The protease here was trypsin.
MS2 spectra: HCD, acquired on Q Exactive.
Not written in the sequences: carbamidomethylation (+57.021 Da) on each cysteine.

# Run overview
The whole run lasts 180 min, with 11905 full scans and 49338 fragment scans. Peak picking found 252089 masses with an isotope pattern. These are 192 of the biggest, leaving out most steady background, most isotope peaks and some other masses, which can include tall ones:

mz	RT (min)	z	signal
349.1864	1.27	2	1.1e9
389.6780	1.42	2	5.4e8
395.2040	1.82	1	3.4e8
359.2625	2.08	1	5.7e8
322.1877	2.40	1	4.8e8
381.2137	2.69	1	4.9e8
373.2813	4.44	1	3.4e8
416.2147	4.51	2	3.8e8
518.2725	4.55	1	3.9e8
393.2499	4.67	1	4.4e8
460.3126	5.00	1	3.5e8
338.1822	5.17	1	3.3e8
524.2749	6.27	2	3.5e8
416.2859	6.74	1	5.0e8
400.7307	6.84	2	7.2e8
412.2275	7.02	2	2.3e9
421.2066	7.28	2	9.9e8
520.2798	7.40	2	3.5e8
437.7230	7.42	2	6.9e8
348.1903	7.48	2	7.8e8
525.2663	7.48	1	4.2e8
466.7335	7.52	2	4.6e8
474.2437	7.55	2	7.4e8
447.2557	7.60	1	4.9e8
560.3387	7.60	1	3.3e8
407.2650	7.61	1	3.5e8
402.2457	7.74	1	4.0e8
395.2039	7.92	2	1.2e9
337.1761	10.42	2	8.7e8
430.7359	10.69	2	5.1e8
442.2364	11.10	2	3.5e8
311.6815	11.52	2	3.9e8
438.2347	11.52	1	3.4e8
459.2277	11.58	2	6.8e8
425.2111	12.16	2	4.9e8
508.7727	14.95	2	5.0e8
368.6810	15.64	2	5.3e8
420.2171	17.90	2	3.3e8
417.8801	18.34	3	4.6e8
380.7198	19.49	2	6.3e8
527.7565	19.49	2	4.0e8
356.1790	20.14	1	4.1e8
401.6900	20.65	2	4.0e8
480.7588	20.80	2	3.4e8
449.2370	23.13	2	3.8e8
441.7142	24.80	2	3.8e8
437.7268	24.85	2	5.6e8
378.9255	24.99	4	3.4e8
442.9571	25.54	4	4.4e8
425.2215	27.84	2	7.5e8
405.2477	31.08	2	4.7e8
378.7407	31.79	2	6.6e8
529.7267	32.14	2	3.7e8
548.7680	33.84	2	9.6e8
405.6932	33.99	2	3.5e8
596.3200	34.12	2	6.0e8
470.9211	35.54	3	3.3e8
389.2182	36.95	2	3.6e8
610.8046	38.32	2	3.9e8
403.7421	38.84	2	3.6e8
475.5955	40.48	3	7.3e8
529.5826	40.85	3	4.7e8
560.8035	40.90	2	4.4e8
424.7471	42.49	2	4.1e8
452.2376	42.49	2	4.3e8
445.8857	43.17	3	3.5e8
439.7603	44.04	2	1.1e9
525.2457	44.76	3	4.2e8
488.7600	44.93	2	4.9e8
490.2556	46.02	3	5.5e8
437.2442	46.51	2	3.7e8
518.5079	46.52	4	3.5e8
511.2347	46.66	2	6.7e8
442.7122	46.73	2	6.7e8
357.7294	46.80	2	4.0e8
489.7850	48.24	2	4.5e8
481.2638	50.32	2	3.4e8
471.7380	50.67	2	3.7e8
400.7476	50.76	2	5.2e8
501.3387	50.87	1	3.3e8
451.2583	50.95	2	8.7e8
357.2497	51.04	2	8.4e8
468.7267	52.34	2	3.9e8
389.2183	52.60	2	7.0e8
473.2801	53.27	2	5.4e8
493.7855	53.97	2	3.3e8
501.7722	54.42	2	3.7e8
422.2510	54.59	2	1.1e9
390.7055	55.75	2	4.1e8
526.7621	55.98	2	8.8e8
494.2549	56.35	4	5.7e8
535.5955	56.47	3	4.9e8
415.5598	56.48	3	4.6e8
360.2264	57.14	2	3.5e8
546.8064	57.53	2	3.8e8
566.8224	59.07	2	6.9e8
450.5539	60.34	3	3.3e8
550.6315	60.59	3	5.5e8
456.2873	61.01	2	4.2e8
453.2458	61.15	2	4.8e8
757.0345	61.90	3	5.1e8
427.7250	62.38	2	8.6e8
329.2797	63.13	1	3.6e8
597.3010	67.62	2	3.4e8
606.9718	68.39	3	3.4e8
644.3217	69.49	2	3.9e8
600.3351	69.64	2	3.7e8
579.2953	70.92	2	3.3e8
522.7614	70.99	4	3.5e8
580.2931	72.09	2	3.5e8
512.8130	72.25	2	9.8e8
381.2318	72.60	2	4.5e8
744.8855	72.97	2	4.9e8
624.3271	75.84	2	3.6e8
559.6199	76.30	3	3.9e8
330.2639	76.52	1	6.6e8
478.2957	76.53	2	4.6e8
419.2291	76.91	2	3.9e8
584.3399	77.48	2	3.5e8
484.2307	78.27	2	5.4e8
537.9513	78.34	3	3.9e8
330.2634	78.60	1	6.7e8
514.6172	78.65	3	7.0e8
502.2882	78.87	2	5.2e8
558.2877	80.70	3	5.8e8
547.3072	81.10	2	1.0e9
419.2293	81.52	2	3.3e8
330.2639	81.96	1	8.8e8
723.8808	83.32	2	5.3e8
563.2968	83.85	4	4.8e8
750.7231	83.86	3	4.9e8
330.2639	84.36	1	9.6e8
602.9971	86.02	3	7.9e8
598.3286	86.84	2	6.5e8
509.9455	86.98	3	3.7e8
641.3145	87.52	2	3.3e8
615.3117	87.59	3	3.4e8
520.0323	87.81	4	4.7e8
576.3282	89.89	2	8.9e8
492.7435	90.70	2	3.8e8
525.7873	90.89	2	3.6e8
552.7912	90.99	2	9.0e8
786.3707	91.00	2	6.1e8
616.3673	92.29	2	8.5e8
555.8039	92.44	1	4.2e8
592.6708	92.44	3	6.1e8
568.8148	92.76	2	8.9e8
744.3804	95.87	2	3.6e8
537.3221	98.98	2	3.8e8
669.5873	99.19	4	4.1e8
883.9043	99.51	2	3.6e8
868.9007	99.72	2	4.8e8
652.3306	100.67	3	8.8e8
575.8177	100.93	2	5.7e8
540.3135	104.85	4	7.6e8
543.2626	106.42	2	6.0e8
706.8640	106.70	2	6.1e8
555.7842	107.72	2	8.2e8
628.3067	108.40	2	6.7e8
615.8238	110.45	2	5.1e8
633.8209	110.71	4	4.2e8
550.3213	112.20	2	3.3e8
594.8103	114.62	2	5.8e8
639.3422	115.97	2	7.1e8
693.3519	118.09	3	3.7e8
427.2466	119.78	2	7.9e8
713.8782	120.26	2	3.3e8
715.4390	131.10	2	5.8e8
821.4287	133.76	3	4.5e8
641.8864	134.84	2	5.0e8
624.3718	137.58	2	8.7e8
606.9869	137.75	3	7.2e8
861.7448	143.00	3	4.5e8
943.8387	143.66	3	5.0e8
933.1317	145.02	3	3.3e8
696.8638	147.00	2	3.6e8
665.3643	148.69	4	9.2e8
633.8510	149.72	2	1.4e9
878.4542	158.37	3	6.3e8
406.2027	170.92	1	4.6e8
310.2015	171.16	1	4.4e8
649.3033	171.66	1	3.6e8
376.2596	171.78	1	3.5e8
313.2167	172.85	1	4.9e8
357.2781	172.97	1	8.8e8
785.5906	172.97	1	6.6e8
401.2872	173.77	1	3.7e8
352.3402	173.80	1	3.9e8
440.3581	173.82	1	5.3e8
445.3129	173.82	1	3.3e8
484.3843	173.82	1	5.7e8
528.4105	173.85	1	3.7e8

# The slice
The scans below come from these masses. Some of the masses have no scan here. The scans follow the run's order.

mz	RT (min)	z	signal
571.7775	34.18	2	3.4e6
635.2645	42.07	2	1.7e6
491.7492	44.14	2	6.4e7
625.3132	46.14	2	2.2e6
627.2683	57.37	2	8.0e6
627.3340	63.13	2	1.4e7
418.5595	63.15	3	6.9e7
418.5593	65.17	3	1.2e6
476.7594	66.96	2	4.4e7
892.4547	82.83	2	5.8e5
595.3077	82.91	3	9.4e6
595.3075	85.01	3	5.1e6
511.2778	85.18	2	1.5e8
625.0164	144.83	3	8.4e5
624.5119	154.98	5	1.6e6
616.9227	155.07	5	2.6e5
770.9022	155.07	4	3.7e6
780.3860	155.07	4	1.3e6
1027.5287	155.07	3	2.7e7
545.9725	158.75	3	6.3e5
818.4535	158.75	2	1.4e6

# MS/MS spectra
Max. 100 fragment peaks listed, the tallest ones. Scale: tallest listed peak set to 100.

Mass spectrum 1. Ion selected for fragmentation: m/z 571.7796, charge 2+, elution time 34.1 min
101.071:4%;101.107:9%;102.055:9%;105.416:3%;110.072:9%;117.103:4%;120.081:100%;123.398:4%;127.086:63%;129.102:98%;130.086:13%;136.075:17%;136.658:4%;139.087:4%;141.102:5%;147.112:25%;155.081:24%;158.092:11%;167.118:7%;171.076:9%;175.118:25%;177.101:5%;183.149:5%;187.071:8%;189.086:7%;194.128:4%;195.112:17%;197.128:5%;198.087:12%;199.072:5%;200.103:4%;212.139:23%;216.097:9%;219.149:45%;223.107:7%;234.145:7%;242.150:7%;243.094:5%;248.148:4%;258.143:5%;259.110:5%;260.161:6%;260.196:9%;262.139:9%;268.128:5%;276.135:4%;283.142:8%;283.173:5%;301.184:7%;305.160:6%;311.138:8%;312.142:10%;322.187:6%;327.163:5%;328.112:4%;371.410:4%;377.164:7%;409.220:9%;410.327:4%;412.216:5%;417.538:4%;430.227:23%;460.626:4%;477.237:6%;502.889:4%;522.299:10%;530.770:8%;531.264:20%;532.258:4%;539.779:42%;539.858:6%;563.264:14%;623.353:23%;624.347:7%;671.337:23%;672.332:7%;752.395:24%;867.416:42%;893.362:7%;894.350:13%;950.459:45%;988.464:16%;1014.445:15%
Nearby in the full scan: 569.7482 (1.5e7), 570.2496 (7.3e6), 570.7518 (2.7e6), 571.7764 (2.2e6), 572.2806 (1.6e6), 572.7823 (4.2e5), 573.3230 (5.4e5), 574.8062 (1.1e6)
Best hit: KM(ox)DETISFR
Assignment confidence: 99%
Assignments: a1 = 101.107 | imm. E = 102.055 | imm. F = 120.081 | y1-NH3 = 158.092 | y1 = 175.118 | b2-CH4SO = 212.139 | b2-NH3 = 259.110 | b2 = 276.135 | y2-NH3 = 305.160 | y2 = 322.187 | b3-CH4SO = 327.163 | y3 = 409.220 | y4 = 522.299 | precursor-CH4SO 2+ = 539.779 | precursor-NH3 2+ = 563.264 | y5 = 623.353 | y6 = 752.395 | y7 = 867.416 | y8-CH4SO = 950.459 | y8 = 1014.445

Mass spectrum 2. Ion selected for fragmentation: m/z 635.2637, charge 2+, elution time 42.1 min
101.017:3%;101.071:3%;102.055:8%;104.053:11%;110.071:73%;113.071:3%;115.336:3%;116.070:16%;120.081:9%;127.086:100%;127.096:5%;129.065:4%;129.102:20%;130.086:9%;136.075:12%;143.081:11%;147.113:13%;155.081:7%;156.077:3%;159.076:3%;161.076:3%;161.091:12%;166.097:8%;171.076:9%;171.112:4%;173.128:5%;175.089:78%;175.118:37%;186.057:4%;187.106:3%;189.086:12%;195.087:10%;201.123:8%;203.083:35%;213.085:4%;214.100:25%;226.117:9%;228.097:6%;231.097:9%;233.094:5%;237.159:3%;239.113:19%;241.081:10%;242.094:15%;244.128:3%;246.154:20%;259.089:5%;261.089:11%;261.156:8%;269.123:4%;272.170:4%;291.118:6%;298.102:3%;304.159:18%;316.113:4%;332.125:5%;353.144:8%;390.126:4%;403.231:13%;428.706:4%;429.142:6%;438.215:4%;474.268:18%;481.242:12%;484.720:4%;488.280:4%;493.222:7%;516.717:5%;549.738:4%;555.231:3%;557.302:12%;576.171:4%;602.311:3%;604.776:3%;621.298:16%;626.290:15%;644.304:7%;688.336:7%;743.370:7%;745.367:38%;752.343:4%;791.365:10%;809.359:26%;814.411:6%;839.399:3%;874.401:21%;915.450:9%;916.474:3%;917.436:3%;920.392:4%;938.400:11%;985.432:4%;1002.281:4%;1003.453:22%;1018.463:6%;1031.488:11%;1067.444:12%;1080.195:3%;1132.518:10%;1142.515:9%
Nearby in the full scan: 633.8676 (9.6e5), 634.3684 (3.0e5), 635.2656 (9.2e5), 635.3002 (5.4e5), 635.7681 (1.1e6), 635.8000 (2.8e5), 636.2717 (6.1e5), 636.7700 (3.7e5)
Best hit: AMEEGMM(ox)AVER
Assignment confidence: 98%
Assignments: imm. E = 102.055 | imm. M = 104.053 | a2 = 175.089 | y1 = 175.118 | b2 = 203.083 | internal-EEG-H2O = 298.102 | y2 = 304.159 | internal-EEG = 316.113 | b3 = 332.125 | y3 = 403.231 | y4 = 474.268 | y5-CH4SO = 557.302 | y5 = 621.298 | y6-CH4SO = 688.336 | y7-CH4SO = 745.367 | y6 = 752.343 | y7 = 809.359 | y8-CH4SO = 874.401 | y8-H2O = 920.392 | y8 = 938.400 | y9 = 1067.444

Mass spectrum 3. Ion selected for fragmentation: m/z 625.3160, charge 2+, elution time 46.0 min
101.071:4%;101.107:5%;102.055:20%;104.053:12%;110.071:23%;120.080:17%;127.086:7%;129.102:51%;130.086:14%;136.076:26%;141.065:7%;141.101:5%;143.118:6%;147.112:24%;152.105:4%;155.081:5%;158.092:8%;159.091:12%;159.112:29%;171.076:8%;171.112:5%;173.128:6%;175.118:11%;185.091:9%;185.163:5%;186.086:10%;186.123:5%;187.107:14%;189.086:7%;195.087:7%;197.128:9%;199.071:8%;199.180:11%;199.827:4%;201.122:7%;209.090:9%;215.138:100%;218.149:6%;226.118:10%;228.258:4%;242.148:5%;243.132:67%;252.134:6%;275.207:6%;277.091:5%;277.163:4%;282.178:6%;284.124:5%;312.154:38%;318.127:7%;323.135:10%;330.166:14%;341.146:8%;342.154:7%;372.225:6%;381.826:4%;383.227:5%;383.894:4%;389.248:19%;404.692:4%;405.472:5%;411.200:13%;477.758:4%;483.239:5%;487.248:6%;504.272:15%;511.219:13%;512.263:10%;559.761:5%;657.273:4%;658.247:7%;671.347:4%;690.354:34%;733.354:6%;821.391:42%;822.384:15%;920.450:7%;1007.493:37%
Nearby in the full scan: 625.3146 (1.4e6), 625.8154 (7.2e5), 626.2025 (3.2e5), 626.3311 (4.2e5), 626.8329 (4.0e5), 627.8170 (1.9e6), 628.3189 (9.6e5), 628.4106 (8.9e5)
Best hit: LESVMWDNKK
Assignment confidence: 99%
Assignments: imm. K = 101.107 | imm. E = 102.055 | imm. M = 104.053 | y1-H2O = 129.102 | y1-NH3 = 130.086 | y1 = 147.112 | imm. W = 159.091 | internal-SV-CO = 159.112 | internal-SV = 187.107 | a2 = 215.138 | b2 = 243.132 | y2 = 275.207 | b3-H2O = 312.154 | internal-MW = 318.127 | b3 = 330.166 | y3-NH3 = 372.225 | y3 = 389.248 | y6 2+ = 411.200 | y4-NH3 = 487.248 | y4 = 504.272 | y9-H2O 2+ = 559.761 | y5 = 690.354 | y6 = 821.391 | y7 = 920.450 | y8 = 1007.493

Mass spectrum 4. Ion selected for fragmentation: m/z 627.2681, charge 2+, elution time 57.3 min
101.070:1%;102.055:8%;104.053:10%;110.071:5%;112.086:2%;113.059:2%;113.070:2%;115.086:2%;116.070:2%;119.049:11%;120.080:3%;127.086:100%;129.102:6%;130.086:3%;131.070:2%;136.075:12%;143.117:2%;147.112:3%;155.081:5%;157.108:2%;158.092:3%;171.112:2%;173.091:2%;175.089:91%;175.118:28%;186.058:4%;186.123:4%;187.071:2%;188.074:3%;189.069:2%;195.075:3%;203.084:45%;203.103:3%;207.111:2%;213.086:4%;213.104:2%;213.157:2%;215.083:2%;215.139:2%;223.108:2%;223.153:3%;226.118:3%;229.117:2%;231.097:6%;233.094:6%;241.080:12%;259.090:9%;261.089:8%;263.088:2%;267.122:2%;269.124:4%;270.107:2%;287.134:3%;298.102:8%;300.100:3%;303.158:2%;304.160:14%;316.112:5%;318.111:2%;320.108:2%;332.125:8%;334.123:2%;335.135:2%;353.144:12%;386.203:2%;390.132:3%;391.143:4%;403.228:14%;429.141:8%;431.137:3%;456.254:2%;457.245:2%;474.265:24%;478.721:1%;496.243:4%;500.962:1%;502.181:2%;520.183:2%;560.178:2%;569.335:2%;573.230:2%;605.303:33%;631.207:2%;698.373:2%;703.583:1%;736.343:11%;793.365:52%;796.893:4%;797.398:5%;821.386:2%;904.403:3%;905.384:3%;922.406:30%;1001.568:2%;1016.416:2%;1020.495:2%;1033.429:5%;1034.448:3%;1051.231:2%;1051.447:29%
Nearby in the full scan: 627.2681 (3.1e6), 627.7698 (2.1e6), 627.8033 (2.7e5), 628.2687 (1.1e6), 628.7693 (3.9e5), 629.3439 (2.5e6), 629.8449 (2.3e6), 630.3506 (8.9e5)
Against scan 2, the neutral mass is about 15.99 Da lighter. The peaks in common include that scan's b2, b3, y1, y2, y3 and y4. Shifted by that mass: scan 2's y5 to 605.303, y6 to 736.343, y7 to 793.365, y8 to 922.406, y9 to 1051.447.
Best hit: AMEEGMMAVER
Assignment confidence: 99%
Assignments: imm. E = 102.055 | imm. M = 104.053 | imm. R-NH3 = 112.086 | internal-AV-CO = 143.117 | y1-H2O = 157.108 | y1-NH3 = 158.092 | internal-AV = 171.112 | a2 = 175.089 | y1 = 175.118 | internal-EG = 187.071 | internal-GM = 189.069 | b2 = 203.084 | internal-VE = 229.117 | internal-EE-CO = 231.097 | internal-ME-CO = 233.094 | internal-EE-H2O = 241.080 | internal-EE = 259.090 | internal-ME = 261.089 | internal-MM = 263.088 | y2-NH3 = 287.134 | internal-EEG-H2O = 298.102 | internal-EGM-H2O = 300.100 | y5 2+ = 303.158 | y2 = 304.160 | internal-EEG = 316.112 | internal-EGM = 318.111 | internal-GMM = 320.108 | b3 = 332.125 | internal-MMA = 334.123 | y3-NH3 = 386.203 | internal-MEE = 390.132 | internal-GMMA = 391.143 | y3 = 403.228 | y4-H2O = 456.254 | y4 = 474.265 | y5 = 605.303 | y6 = 736.343 | y7 = 793.365 | y8-H2O = 904.403 | y8-NH3 = 905.384 | y8 = 922.406 | y9-H2O = 1033.429 | y9 = 1051.447

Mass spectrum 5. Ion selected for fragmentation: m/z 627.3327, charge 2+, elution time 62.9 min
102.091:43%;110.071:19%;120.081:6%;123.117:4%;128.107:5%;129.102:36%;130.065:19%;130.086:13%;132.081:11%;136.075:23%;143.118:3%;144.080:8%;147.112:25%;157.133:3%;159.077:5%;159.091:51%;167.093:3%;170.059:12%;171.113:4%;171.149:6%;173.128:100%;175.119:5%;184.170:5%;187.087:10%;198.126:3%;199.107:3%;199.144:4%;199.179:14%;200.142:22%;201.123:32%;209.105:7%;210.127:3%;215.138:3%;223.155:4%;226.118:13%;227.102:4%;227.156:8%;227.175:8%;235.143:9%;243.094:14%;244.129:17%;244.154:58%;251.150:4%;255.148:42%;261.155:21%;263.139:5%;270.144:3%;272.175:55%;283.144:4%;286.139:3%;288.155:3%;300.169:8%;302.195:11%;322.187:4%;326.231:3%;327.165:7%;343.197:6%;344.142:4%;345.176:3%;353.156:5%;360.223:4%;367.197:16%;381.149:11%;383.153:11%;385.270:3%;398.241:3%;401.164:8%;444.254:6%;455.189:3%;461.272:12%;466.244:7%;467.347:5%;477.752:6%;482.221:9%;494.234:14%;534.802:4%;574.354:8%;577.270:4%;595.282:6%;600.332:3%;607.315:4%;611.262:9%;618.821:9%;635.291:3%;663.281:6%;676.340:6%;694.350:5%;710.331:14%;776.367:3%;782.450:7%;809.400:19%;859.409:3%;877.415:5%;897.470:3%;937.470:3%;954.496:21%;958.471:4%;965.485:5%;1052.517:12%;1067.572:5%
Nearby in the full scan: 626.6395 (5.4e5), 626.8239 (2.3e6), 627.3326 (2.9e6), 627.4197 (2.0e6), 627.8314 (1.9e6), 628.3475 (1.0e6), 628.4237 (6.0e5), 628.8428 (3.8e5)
Best hit: WLGDAHITVNK
Assignment confidence: 99%
Assignments: imm. H = 110.071 | y1-H2O = 129.102 | y1-NH3 = 130.086 | y1 = 147.112 | imm. W = 159.091 | y2-NH3 = 244.129 | y2 = 261.155 | a2 = 272.175 | internal-LGD = 286.139 | b2 = 300.169 | internal-AHI = 322.187 | y3-NH3 = 343.197 | y3 = 360.223 | internal-GDAH = 381.149 | y4 = 461.272 | y9 2+ = 477.752 | y5 = 574.354 | precursor-NH3 2+ = 618.821 | y7 = 782.450 | y8 = 897.470 | y9-NH3 = 937.470 | y9 = 954.496 | y10 = 1067.572

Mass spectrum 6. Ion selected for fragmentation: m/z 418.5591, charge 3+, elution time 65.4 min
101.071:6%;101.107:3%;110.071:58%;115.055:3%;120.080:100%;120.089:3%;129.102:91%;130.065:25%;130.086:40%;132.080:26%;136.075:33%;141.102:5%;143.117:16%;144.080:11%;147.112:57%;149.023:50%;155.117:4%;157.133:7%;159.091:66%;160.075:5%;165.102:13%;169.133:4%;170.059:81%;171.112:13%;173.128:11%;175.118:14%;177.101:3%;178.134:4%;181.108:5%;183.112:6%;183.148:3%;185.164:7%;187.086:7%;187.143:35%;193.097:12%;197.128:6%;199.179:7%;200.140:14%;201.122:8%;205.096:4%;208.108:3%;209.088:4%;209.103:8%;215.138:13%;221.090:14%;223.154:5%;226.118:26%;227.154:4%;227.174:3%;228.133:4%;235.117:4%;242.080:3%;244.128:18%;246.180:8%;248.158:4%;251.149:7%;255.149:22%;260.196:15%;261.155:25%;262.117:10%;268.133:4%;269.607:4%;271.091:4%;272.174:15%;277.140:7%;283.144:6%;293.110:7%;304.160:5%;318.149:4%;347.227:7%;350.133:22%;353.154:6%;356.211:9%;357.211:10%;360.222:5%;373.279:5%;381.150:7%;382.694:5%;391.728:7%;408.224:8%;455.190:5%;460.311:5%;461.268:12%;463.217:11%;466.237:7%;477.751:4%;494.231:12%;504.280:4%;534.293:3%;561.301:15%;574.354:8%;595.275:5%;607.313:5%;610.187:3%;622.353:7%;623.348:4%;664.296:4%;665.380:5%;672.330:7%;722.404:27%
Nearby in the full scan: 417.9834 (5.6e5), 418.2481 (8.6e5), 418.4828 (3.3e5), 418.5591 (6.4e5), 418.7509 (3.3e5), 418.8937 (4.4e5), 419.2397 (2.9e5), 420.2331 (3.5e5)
The same neutral mass as scan 5, at another charge, but 3 min later. Recurring here: scan 5's y1, y2, y3, y4, y5 and y9 2+.
Best hit: WLGDAHITVNK
Assignment confidence: 99%
Assignments: imm. K = 101.107 | imm. H = 110.071 | y1-H2O = 129.102 | y1-NH3 = 130.086 | y1 = 147.112 | imm. W = 159.091 | y2-NH3 = 244.128 | y2 = 261.155 | a2 = 272.174 | y6 2+ = 356.211 | y3 = 360.222 | internal-GDAH = 381.150 | y7 2+ = 391.728 | y4 = 461.268 | y9 2+ = 477.751 | y10 2+ = 534.293 | y5 = 574.354

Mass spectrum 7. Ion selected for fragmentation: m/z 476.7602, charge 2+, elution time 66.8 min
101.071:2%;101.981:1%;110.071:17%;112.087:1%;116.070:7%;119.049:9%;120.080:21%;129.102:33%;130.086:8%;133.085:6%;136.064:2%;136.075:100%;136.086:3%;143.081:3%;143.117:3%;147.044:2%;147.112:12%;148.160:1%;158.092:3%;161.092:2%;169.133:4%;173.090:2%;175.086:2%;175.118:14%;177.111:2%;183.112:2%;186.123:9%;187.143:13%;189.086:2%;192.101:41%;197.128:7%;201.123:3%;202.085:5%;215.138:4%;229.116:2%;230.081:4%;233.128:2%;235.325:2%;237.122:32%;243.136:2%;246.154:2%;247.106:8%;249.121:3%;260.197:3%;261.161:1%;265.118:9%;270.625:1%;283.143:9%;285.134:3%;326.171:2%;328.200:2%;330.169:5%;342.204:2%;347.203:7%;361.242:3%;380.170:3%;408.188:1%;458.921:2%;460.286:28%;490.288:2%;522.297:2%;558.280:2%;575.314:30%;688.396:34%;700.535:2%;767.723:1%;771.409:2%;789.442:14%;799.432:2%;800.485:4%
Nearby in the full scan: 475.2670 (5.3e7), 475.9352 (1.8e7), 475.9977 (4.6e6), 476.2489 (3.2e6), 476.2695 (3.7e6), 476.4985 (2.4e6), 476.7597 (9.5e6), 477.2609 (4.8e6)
Best hit: YTIDLTAR
Assignment confidence: 99%
Assignments: imm. R-NH3 = 112.087 | imm. Y = 136.075 | y1-NH3 = 158.092 | internal-TA = 173.090 | y1 = 175.118 | internal-TI-CO = 187.143 | internal-TI-H2O = 197.128 | internal-ID-CO = 201.123 | internal-TI = 215.138 | internal-ID = 229.116 | a2 = 237.122 | y2 = 246.154 | b2-H2O = 247.106 | b2 = 265.118 | internal-IDL = 342.204 | y3 = 347.203 | y4 = 460.286 | y5 = 575.314 | y6 = 688.396 | y7 = 789.442

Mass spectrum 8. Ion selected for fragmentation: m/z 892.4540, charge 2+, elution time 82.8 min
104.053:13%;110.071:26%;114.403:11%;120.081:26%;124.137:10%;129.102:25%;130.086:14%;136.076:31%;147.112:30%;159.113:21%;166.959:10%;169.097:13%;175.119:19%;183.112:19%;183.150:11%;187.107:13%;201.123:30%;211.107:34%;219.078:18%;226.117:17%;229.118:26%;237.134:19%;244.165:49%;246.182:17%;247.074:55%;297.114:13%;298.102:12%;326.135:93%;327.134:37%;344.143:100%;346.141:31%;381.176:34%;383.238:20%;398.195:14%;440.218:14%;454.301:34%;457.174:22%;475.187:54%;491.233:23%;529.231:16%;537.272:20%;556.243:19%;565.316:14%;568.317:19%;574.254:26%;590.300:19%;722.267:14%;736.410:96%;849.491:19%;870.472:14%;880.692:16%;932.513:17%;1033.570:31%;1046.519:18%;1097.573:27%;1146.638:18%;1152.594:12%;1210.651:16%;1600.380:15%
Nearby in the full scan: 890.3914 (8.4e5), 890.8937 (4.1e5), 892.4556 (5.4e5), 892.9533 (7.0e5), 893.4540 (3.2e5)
Best hit: EVDMVITM(ox)LPAGQHVK
Assignment confidence: 99%
Assignments: imm. M = 104.053 | imm. H = 110.071 | y1-H2O = 129.102 | y1-NH3 = 130.086 | y1 = 147.112 | internal-PA = 169.097 | a2 = 201.123 | b2-H2O = 211.107 | internal-DM-CO = 219.078 | internal-PAG = 226.117 | b2 = 229.118 | internal-HV = 237.134 | y2 = 246.182 | internal-DM = 247.074 | b3-H2O = 326.135 | b3 = 344.143 | internal-VDM = 346.141 | y3 = 383.238 | b4-H2O = 457.174 | b4 = 475.187 | internal-PAGQH = 491.233 | b5-H2O = 556.243 | y5 = 568.317 | b5 = 574.254 | internal-PAGQHV = 590.300 | y7 = 736.410 | y8 = 849.491 | y10-CH4SO = 1033.570 | y10 = 1097.573 | b11-CH4SO = 1152.594 | y11 = 1210.651

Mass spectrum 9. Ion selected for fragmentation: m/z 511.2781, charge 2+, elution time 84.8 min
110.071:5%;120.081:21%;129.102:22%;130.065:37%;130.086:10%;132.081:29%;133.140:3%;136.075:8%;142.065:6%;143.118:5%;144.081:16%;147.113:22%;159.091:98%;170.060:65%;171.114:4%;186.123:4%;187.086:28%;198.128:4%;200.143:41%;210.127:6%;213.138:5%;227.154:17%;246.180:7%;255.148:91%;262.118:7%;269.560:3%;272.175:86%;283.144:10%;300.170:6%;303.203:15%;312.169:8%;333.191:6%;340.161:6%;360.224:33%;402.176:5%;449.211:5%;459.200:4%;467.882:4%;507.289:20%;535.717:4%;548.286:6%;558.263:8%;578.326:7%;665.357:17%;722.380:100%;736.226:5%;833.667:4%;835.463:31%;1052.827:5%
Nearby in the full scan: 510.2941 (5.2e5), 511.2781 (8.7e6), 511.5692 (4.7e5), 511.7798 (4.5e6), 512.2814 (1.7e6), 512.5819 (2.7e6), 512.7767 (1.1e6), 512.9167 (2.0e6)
Best hit: WLGSAFGGVK
Assignment confidence: 99%
Assignments: imm. F = 120.081 | y1-H2O = 129.102 | y1-NH3 = 130.086 | internal-LG-CO = 143.118 | y1 = 147.113 | imm. W = 159.091 | internal-LG = 171.114 | y2 = 246.180 | internal-FGG = 262.118 | a2 = 272.175 | b2 = 300.170 | y3 = 303.203 | y4 = 360.224 | y5 = 507.289 | y6 = 578.326 | y7 = 665.357 | y8 = 722.380 | y9 = 835.463

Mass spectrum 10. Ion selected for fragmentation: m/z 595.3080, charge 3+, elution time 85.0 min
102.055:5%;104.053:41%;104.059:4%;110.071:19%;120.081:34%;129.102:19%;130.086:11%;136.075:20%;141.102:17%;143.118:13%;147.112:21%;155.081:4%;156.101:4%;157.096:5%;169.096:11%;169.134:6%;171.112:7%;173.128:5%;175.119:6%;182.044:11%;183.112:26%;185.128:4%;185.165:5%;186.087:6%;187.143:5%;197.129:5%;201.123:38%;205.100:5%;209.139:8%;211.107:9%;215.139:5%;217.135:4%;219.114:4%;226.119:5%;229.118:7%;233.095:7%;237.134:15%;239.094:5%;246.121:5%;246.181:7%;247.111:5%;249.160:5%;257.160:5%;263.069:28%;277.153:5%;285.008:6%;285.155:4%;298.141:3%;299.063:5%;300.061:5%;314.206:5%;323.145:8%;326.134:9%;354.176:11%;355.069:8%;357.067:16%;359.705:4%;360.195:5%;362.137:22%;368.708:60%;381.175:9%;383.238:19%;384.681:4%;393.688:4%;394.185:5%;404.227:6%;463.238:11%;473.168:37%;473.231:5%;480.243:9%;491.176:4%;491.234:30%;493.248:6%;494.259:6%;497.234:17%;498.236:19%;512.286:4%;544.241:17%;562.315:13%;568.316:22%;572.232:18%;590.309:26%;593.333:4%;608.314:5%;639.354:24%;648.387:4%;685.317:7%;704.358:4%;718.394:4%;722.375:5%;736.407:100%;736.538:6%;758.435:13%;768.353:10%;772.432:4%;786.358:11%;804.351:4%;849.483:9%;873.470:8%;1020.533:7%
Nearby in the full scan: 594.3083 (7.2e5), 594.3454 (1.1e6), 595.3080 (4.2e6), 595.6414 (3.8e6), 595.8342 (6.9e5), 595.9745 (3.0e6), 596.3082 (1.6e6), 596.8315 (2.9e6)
Same neutral mass as scan 8, in a different charge state, but 2 min later. A modification may sit on another residue here, which would move the fragments between the two sites. The peaks in common include that scan's b2, y1, y2, y3, y5, y7 and y8.
Best hit: EVDM(ox)VITMLPAGQHVK
Assignment confidence: 99%
Assignments: a1 = 102.055 | imm. M = 104.053 | imm. H = 110.071 | y1-H2O = 129.102 | y1-NH3 = 130.086 | internal-PA-CO = 141.102 | y1 = 147.112 | internal-PA = 169.096 | internal-GQ = 186.087 | internal-IT-CO = 187.143 | internal-IT-H2O = 197.129 | a2 = 201.123 | internal-TM-CO = 205.100 | internal-HV-CO = 209.139 | b2-H2O = 211.107 | internal-IT = 215.139 | internal-M(ox)V-CO = 219.114 | internal-PAG = 226.119 | b2 = 229.118 | internal-TM = 233.095 | internal-HV = 237.134 | y2 = 246.181 | internal-M(ox)V = 247.111 | internal-DM(ox) = 263.069 | internal-VIT = 314.206 | internal-GQH = 323.145 | b3-H2O = 326.134 | internal-PAGQ = 354.176 | y7-NH3 2+ = 360.195 | internal-VDM(ox) = 362.137 | y7 2+ = 368.708 | y3 = 383.238 | b4-H2O = 473.168 | b4 = 491.176 | internal-PAGQH = 491.234 | y5 = 568.316 | b5-H2O = 572.232 | y6 = 639.354 | b6-H2O = 685.317 | y7 = 736.407 | b7-H2O = 786.358 | y8 = 849.483

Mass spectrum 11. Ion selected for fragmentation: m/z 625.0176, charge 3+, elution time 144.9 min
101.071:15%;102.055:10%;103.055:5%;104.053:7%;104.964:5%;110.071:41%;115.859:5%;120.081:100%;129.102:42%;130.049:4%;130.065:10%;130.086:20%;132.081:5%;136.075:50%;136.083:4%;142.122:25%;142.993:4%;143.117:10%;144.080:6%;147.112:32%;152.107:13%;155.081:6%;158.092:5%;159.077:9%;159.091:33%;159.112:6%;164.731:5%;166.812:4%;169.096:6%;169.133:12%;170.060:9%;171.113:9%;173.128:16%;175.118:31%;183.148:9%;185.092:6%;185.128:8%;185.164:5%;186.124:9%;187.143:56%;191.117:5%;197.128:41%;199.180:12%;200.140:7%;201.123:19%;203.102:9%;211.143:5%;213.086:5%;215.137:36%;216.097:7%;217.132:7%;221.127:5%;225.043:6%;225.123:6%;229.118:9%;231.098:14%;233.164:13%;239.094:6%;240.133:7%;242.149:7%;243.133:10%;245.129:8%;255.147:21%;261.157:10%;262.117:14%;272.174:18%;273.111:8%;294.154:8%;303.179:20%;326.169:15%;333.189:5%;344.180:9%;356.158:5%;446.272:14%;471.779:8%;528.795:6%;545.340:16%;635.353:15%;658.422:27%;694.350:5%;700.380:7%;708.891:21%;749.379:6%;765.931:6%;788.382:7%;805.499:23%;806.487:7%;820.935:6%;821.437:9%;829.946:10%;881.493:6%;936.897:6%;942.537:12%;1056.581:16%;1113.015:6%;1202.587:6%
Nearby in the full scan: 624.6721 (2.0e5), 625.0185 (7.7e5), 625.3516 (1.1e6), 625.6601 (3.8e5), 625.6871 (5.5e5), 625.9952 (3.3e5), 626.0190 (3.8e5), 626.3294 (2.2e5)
Best hit: LTELFNVNHFIVSLAR
Assignment confidence: 99%
Assignments: imm. E = 102.055 | imm. H = 110.071 | imm. F = 120.081 | y1-NH3 = 158.092 | internal-SL-CO = 173.128 | y1 = 175.118 | internal-LA = 185.128 | a2 = 187.143 | b2-H2O = 197.128 | internal-SL = 201.123 | internal-TE-CO = 203.102 | internal-TE-H2O = 213.086 | b2 = 215.137 | internal-EL-H2O = 225.123 | internal-TE = 231.098 | internal-LF-CO = 233.164 | internal-EL = 243.133 | internal-LF = 261.157 | internal-FN = 262.117 | b3-H2O = 326.169 | b3 = 344.180 | y4 = 446.272 | y8 2+ = 471.779 | y9 2+ = 528.795 | y5 = 545.340 | y11 2+ = 635.353 | y6 = 658.422 | b6-H2O = 700.380 | y12 2+ = 708.891 | b13-NH3 2+ = 749.379 | y7 = 805.499 | y14-H2O 2+ = 820.935 | y14-NH3 2+ = 821.437 | y14 2+ = 829.946 | y8 = 942.537 | y9 = 1056.581

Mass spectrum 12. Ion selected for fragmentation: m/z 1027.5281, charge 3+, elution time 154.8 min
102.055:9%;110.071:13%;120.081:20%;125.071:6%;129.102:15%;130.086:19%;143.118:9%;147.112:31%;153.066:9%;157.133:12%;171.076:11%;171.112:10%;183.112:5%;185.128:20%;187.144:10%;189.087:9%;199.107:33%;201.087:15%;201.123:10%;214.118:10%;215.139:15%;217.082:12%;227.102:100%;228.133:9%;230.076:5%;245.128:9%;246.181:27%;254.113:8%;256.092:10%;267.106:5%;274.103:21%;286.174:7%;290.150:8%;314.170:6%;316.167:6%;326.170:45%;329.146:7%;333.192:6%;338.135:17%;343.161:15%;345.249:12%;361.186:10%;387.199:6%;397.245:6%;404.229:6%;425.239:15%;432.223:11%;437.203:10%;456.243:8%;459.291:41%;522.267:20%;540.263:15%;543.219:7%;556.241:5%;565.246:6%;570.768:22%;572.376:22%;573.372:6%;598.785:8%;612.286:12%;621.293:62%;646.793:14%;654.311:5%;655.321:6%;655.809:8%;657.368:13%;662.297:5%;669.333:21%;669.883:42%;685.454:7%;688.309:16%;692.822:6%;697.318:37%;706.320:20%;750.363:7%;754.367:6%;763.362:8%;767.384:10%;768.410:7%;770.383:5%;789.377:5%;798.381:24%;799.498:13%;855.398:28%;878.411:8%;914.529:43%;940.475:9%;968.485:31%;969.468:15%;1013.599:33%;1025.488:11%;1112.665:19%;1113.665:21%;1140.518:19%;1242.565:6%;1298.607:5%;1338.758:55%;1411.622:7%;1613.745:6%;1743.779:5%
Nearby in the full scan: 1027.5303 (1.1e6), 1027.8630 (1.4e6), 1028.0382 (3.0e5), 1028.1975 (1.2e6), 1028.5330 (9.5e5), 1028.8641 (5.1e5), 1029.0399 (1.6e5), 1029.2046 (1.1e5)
Best hit: LAAHEFEGLGDTSTLAEPEVVDNLINVVK
Assignment confidence: 99%
Assignments: imm. E = 102.055 | imm. H = 110.071 | imm. F = 120.081 | y1-H2O = 129.102 | y1-NH3 = 130.086 | internal-GL-CO = 143.118 | y1 = 147.112 | a2 = 157.133 | internal-TS-H2O = 171.076 | internal-GL = 171.112 | b2 = 185.128 | internal-TL-CO = 187.144 | internal-TS = 189.087 | internal-EP-CO = 199.107 | internal-AE = 201.087 | internal-NV = 214.118 | internal-TL = 215.139 | internal-DT = 217.082 | internal-EP = 227.102 | internal-NL = 228.133 | internal-DN = 230.076 | y2 = 246.181 | internal-GDT-H2O = 256.092 | internal-HE = 267.106 | internal-GDT = 274.103 | internal-TLA = 286.174 | internal-LAE = 314.170 | b6-H2O 2+ = 326.170 | internal-VDN = 329.146 | internal-DNL = 343.161 | y3 = 345.249 | internal-PEVV = 425.239 | internal-DNLI = 456.243 | y4 = 459.291 | b5 = 522.267 | internal-PEVVD = 540.263 | internal-HEFE = 543.219 | b11 2+ = 570.768 | y5 = 572.376 | b12-H2O 2+ = 612.286 | b12 2+ = 621.293 | internal-PEVVDN = 654.311 | b13-H2O 2+ = 655.809 | b6 = 669.333 | y12 2+ = 669.883 | y6 = 685.454 | b14-H2O 2+ = 706.320 | a7 = 770.383 | b7 = 798.381 | y7 = 799.498 | b8 = 855.398 | y8 = 914.529 | b9 = 968.485 | y9 = 1013.599 | y10 = 1112.665 | y10 isotope = 1113.665 | b11 = 1140.518 | y12 = 1338.758

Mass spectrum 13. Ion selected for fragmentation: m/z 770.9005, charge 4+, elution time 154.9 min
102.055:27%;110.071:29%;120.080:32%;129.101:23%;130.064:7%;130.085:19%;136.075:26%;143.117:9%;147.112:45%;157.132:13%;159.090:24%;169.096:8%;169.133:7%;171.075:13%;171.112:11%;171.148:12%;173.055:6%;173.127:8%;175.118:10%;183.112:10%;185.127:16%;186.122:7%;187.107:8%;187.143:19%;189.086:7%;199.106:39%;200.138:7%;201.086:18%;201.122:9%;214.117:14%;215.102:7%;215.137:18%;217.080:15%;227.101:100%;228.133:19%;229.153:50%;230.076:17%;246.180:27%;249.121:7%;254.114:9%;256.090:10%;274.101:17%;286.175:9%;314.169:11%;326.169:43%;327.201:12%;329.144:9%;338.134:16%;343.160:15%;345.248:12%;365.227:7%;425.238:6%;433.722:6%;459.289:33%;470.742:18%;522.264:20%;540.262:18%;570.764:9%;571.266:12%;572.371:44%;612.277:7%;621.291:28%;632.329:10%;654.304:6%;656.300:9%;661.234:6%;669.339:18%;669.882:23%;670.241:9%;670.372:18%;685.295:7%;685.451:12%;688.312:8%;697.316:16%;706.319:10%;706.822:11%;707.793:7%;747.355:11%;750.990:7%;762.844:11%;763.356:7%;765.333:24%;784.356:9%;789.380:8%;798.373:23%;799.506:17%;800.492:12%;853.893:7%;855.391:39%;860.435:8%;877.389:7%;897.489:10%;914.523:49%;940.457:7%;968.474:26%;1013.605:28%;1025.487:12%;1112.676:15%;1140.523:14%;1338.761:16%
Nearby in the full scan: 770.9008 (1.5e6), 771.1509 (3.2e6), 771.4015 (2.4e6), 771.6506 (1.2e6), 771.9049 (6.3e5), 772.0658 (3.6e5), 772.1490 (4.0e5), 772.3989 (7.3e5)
The same neutral mass as scan 12, at another charge and at about the same time. Recurring here: that scan's y5, y6, y7, y8, y9, y10, y12 and y12 2+.
Best hit: LAAHEFEGLGDTSTLAEPEVVDNLINVVK
Assignment confidence: 99%
Assignments: imm. E = 102.055 | imm. H = 110.071 | imm. F = 120.080 | y1-H2O = 129.101 | y1-NH3 = 130.085 | internal-GL-CO = 143.117 | y1 = 147.112 | a2 = 157.132 | internal-TS-H2O = 171.075 | internal-GL = 171.112 | internal-GD = 173.055 | y3 2+ = 173.127 | b2 = 185.127 | internal-NV-CO = 186.122 | internal-VD-CO = 187.107 | internal-TL-CO = 187.143 | internal-TS = 189.086 | internal-EP-CO = 199.106 | internal-NL-CO = 200.138 | internal-AE = 201.086 | internal-NV = 214.117 | internal-VD = 215.102 | internal-TL = 215.137 | internal-DT = 217.080 | internal-EP = 227.101 | internal-NL = 228.133 | y2-NH3 = 229.153 | internal-DN = 230.076 | y2 = 246.180 | internal-GDT-H2O = 256.090 | internal-GDT = 274.101 | internal-TLA = 286.175 | internal-LAE = 314.169 | b6-H2O 2+ = 326.169 | internal-INV = 327.201 | internal-VDN = 329.144 | internal-DNL = 343.160 | y3 = 345.248 | internal-PEVV = 425.238 | y4 = 459.289 | b5 = 522.264 | internal-PEVVD = 540.262 | b11 2+ = 570.764 | b11 2+ isotope = 571.266 | y5 = 572.371 | b12-H2O 2+ = 612.277 | b12 2+ = 621.291 | internal-PEVVDN = 654.304 | b6 = 669.339 | y12 2+ = 669.882 | y6 = 685.451 | b14-H2O 2+ = 706.319 | b14-H2O 2+ isotope = 706.822 | b7 = 798.373 | y7 = 799.506 | b8 = 855.391 | y8-NH3 = 897.489 | y8 = 914.523 | b9 = 968.474 | y9 = 1013.605 | b10 = 1025.487 | y10 = 1112.676 | b11 = 1140.523 | y12 = 1338.761

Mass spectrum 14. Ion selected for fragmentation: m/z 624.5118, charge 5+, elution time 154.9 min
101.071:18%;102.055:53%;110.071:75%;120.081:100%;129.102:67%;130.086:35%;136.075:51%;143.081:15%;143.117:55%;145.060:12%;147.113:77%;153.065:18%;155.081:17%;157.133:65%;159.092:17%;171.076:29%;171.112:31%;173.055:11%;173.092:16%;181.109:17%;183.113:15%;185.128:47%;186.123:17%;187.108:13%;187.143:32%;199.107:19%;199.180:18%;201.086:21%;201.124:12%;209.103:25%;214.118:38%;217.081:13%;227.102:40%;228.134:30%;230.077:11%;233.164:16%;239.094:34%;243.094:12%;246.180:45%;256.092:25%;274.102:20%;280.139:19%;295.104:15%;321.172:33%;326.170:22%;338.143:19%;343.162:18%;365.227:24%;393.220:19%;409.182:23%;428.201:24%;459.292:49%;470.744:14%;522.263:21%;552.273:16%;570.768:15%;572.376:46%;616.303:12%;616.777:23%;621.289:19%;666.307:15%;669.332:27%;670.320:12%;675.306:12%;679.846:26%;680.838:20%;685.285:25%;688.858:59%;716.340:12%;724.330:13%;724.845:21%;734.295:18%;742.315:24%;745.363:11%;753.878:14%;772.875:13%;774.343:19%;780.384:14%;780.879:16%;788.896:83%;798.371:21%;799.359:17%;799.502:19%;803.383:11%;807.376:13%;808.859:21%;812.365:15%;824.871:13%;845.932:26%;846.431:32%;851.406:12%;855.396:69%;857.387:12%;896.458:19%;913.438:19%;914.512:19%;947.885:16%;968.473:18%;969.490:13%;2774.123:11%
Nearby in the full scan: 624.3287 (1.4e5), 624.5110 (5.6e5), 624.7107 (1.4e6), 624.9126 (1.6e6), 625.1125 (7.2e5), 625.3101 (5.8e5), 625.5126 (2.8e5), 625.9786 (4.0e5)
Compared with scan 13, the neutral mass is about 37.95 Da heavier. Recurring here: scan 13's b11 2+, b12 2+, y1, y2, y4, y5, y7 and y8. Shifted by that mass, divided by the ion's charge: that scan's y12 2+ to 688.858.
Best hit: LAAHEFEGLGDTSTLAEPEVVDNLINVVK plus a potassium ion in place of a proton (+37.956 Da), site not determined
Assignment confidence: 90%
Assignments: imm. E = 102.055 | imm. H = 110.071 | imm. F = 120.081 | y1-H2O = 129.102 | y1-NH3 = 130.086 | y1 = 147.113 | a2 = 157.133 | b2 = 185.128 | internal-GLG = 228.134 | y2 = 246.180 | internal-GDT-H2O = 256.092 | internal-GDT = 274.102 | internal-AAH = 280.139 | b6-H2O 2+ = 326.170 | internal-AHE = 338.143 | internal-DNL = 343.162 | a4 = 365.227 | b4 = 393.220 | internal-AAHE = 409.182 | b8 2+ = 428.201 | y4 = 459.292 | b5 = 522.263 | b11 2+ = 570.768 | y5 = 572.376 | b12 2+ = 621.289 | b6 = 669.332 | y12-H2O 2+ = 679.846 | y12 2+ = 688.858 | y14-NH3 2+ = 780.384 | y14-NH3 2+ isotope = 780.879 | y14 2+ = 788.896 | b7 = 798.371 | y7 = 799.502 | b16 2+ = 807.376 | b8 = 855.396 | y8 = 914.512 | b9 = 968.473

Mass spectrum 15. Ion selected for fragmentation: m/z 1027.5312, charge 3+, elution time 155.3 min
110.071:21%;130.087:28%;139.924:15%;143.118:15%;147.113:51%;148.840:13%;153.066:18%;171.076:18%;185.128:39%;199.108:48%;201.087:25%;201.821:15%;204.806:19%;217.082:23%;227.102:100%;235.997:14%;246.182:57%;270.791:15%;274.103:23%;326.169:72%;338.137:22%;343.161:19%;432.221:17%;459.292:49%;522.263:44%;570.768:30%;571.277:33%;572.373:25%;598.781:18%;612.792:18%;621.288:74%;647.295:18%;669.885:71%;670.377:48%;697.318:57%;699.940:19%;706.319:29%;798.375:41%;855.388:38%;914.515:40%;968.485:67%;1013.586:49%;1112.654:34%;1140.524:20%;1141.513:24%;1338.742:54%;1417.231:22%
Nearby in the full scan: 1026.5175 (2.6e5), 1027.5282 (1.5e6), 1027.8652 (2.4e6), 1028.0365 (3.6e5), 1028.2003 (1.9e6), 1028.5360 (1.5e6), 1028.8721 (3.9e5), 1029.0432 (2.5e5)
Same neutral mass as scan 13, in a different charge state and at about the same time. Shared peaks include that scan's y2, y4, y5, y8, y9, y10, y12 and y12 2+.
Best hit: LAAHEFEGLGDTSTLAEPEVVDNLINVVK
Assignment confidence: 99%
Assignments: imm. H = 110.071 | y1-NH3 = 130.087 | y1 = 147.113 | b2 = 185.128 | internal-EP-CO = 199.108 | internal-AE = 201.087 | internal-DT = 217.082 | internal-EP = 227.102 | y2 = 246.182 | internal-GDT = 274.103 | b6-H2O 2+ = 326.169 | internal-DNL = 343.161 | y4 = 459.292 | b5 = 522.263 | b11 2+ = 570.768 | y5 = 572.373 | b12 2+ = 621.288 | y12 2+ = 669.885 | b14-H2O 2+ = 706.319 | b7 = 798.375 | b8 = 855.388 | y8 = 914.515 | b9 = 968.485 | y9 = 1013.586 | y10 = 1112.654 | b11 = 1140.524 | y12 = 1338.742

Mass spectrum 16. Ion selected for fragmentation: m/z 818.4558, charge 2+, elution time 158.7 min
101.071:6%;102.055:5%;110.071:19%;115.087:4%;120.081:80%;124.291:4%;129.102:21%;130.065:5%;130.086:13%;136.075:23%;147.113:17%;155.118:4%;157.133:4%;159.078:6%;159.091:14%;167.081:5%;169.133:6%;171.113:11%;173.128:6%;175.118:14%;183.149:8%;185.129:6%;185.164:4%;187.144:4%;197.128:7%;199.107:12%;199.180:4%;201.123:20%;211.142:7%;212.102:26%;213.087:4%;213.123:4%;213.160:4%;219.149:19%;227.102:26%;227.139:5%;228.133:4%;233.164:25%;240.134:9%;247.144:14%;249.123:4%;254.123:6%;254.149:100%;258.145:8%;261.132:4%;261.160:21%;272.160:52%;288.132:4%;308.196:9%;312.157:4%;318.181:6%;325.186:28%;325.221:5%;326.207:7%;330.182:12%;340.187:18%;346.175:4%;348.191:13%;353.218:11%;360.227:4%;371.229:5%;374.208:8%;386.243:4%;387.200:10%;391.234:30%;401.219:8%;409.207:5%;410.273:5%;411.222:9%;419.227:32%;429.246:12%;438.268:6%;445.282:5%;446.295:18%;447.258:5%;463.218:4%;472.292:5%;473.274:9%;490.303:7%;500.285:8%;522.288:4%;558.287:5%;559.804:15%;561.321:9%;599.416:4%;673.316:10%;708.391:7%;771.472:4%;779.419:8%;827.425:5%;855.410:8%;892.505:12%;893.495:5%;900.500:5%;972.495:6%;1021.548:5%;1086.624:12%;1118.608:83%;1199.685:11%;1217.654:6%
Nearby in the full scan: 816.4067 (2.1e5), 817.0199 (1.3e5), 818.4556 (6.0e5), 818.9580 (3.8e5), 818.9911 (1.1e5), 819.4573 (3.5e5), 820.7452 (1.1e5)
Best hit: ASLFVPELAFDSLVK
Assignment confidence: 99%
Assignments: imm. E = 102.055 | imm. F = 120.081 | y1-H2O = 129.102 | y1-NH3 = 130.086 | y1 = 147.113 | b2 = 159.078 | b3-H2O = 254.149 | b3 = 272.160 | internal-SLF-H2O = 330.182 | internal-PEL = 340.187 | internal-SLF = 348.191 | internal-LFV = 360.227 | a4 = 391.234 | b4-H2O = 401.219 | internal-PELA = 411.222 | b4 = 419.227 | y4 = 446.295 | internal-SLFV = 447.258 | internal-FDSL = 463.218 | b5-H2O = 500.285 | internal-PELAF = 558.287 | y10 2+ = 559.804 | y5 = 561.321 | internal-PELAFD = 673.316 | y6 = 708.391 | y7 = 779.419 | y8 = 892.505 | y9 = 1021.548 | y10 = 1118.608 | y11-H2O = 1199.685 | y11 = 1217.654

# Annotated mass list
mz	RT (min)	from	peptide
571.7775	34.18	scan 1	KM(ox)DETISFR
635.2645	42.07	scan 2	AMEEGMM(ox)AVER
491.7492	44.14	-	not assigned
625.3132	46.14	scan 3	LESVMWDNKK
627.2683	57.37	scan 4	AMEEGMMAVER
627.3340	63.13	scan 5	WLGDAHITVNK
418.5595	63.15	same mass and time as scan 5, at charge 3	WLGDAHITVNK
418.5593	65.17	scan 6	WLGDAHITVNK
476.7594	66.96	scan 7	YTIDLTAR
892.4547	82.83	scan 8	EVDMVITM(ox)LPAGQHVK
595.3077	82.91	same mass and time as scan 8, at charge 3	EVDMVITM(ox)LPAGQHVK
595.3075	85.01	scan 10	EVDM(ox)VITMLPAGQHVK
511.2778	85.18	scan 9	WLGSAFGGVK
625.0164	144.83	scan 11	LTELFNVNHFIVSLAR
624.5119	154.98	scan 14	LAAHEFEGLGDTSTLAEPEVVDNLINVVK, carrying a potassium ion in place of a proton (+37.956 Da) at an undetermined site
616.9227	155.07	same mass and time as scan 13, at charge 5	LAAHEFEGLGDTSTLAEPEVVDNLINVVK
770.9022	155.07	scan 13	LAAHEFEGLGDTSTLAEPEVVDNLINVVK
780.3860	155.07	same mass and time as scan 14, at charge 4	LAAHEFEGLGDTSTLAEPEVVDNLINVVK plus a potassium ion in place of a proton (+37.956 Da), site not determined
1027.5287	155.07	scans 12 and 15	LAAHEFEGLGDTSTLAEPEVVDNLINVVK
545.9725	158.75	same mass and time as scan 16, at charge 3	ASLFVPELAFDSLVK
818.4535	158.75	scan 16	ASLFVPELAFDSLVK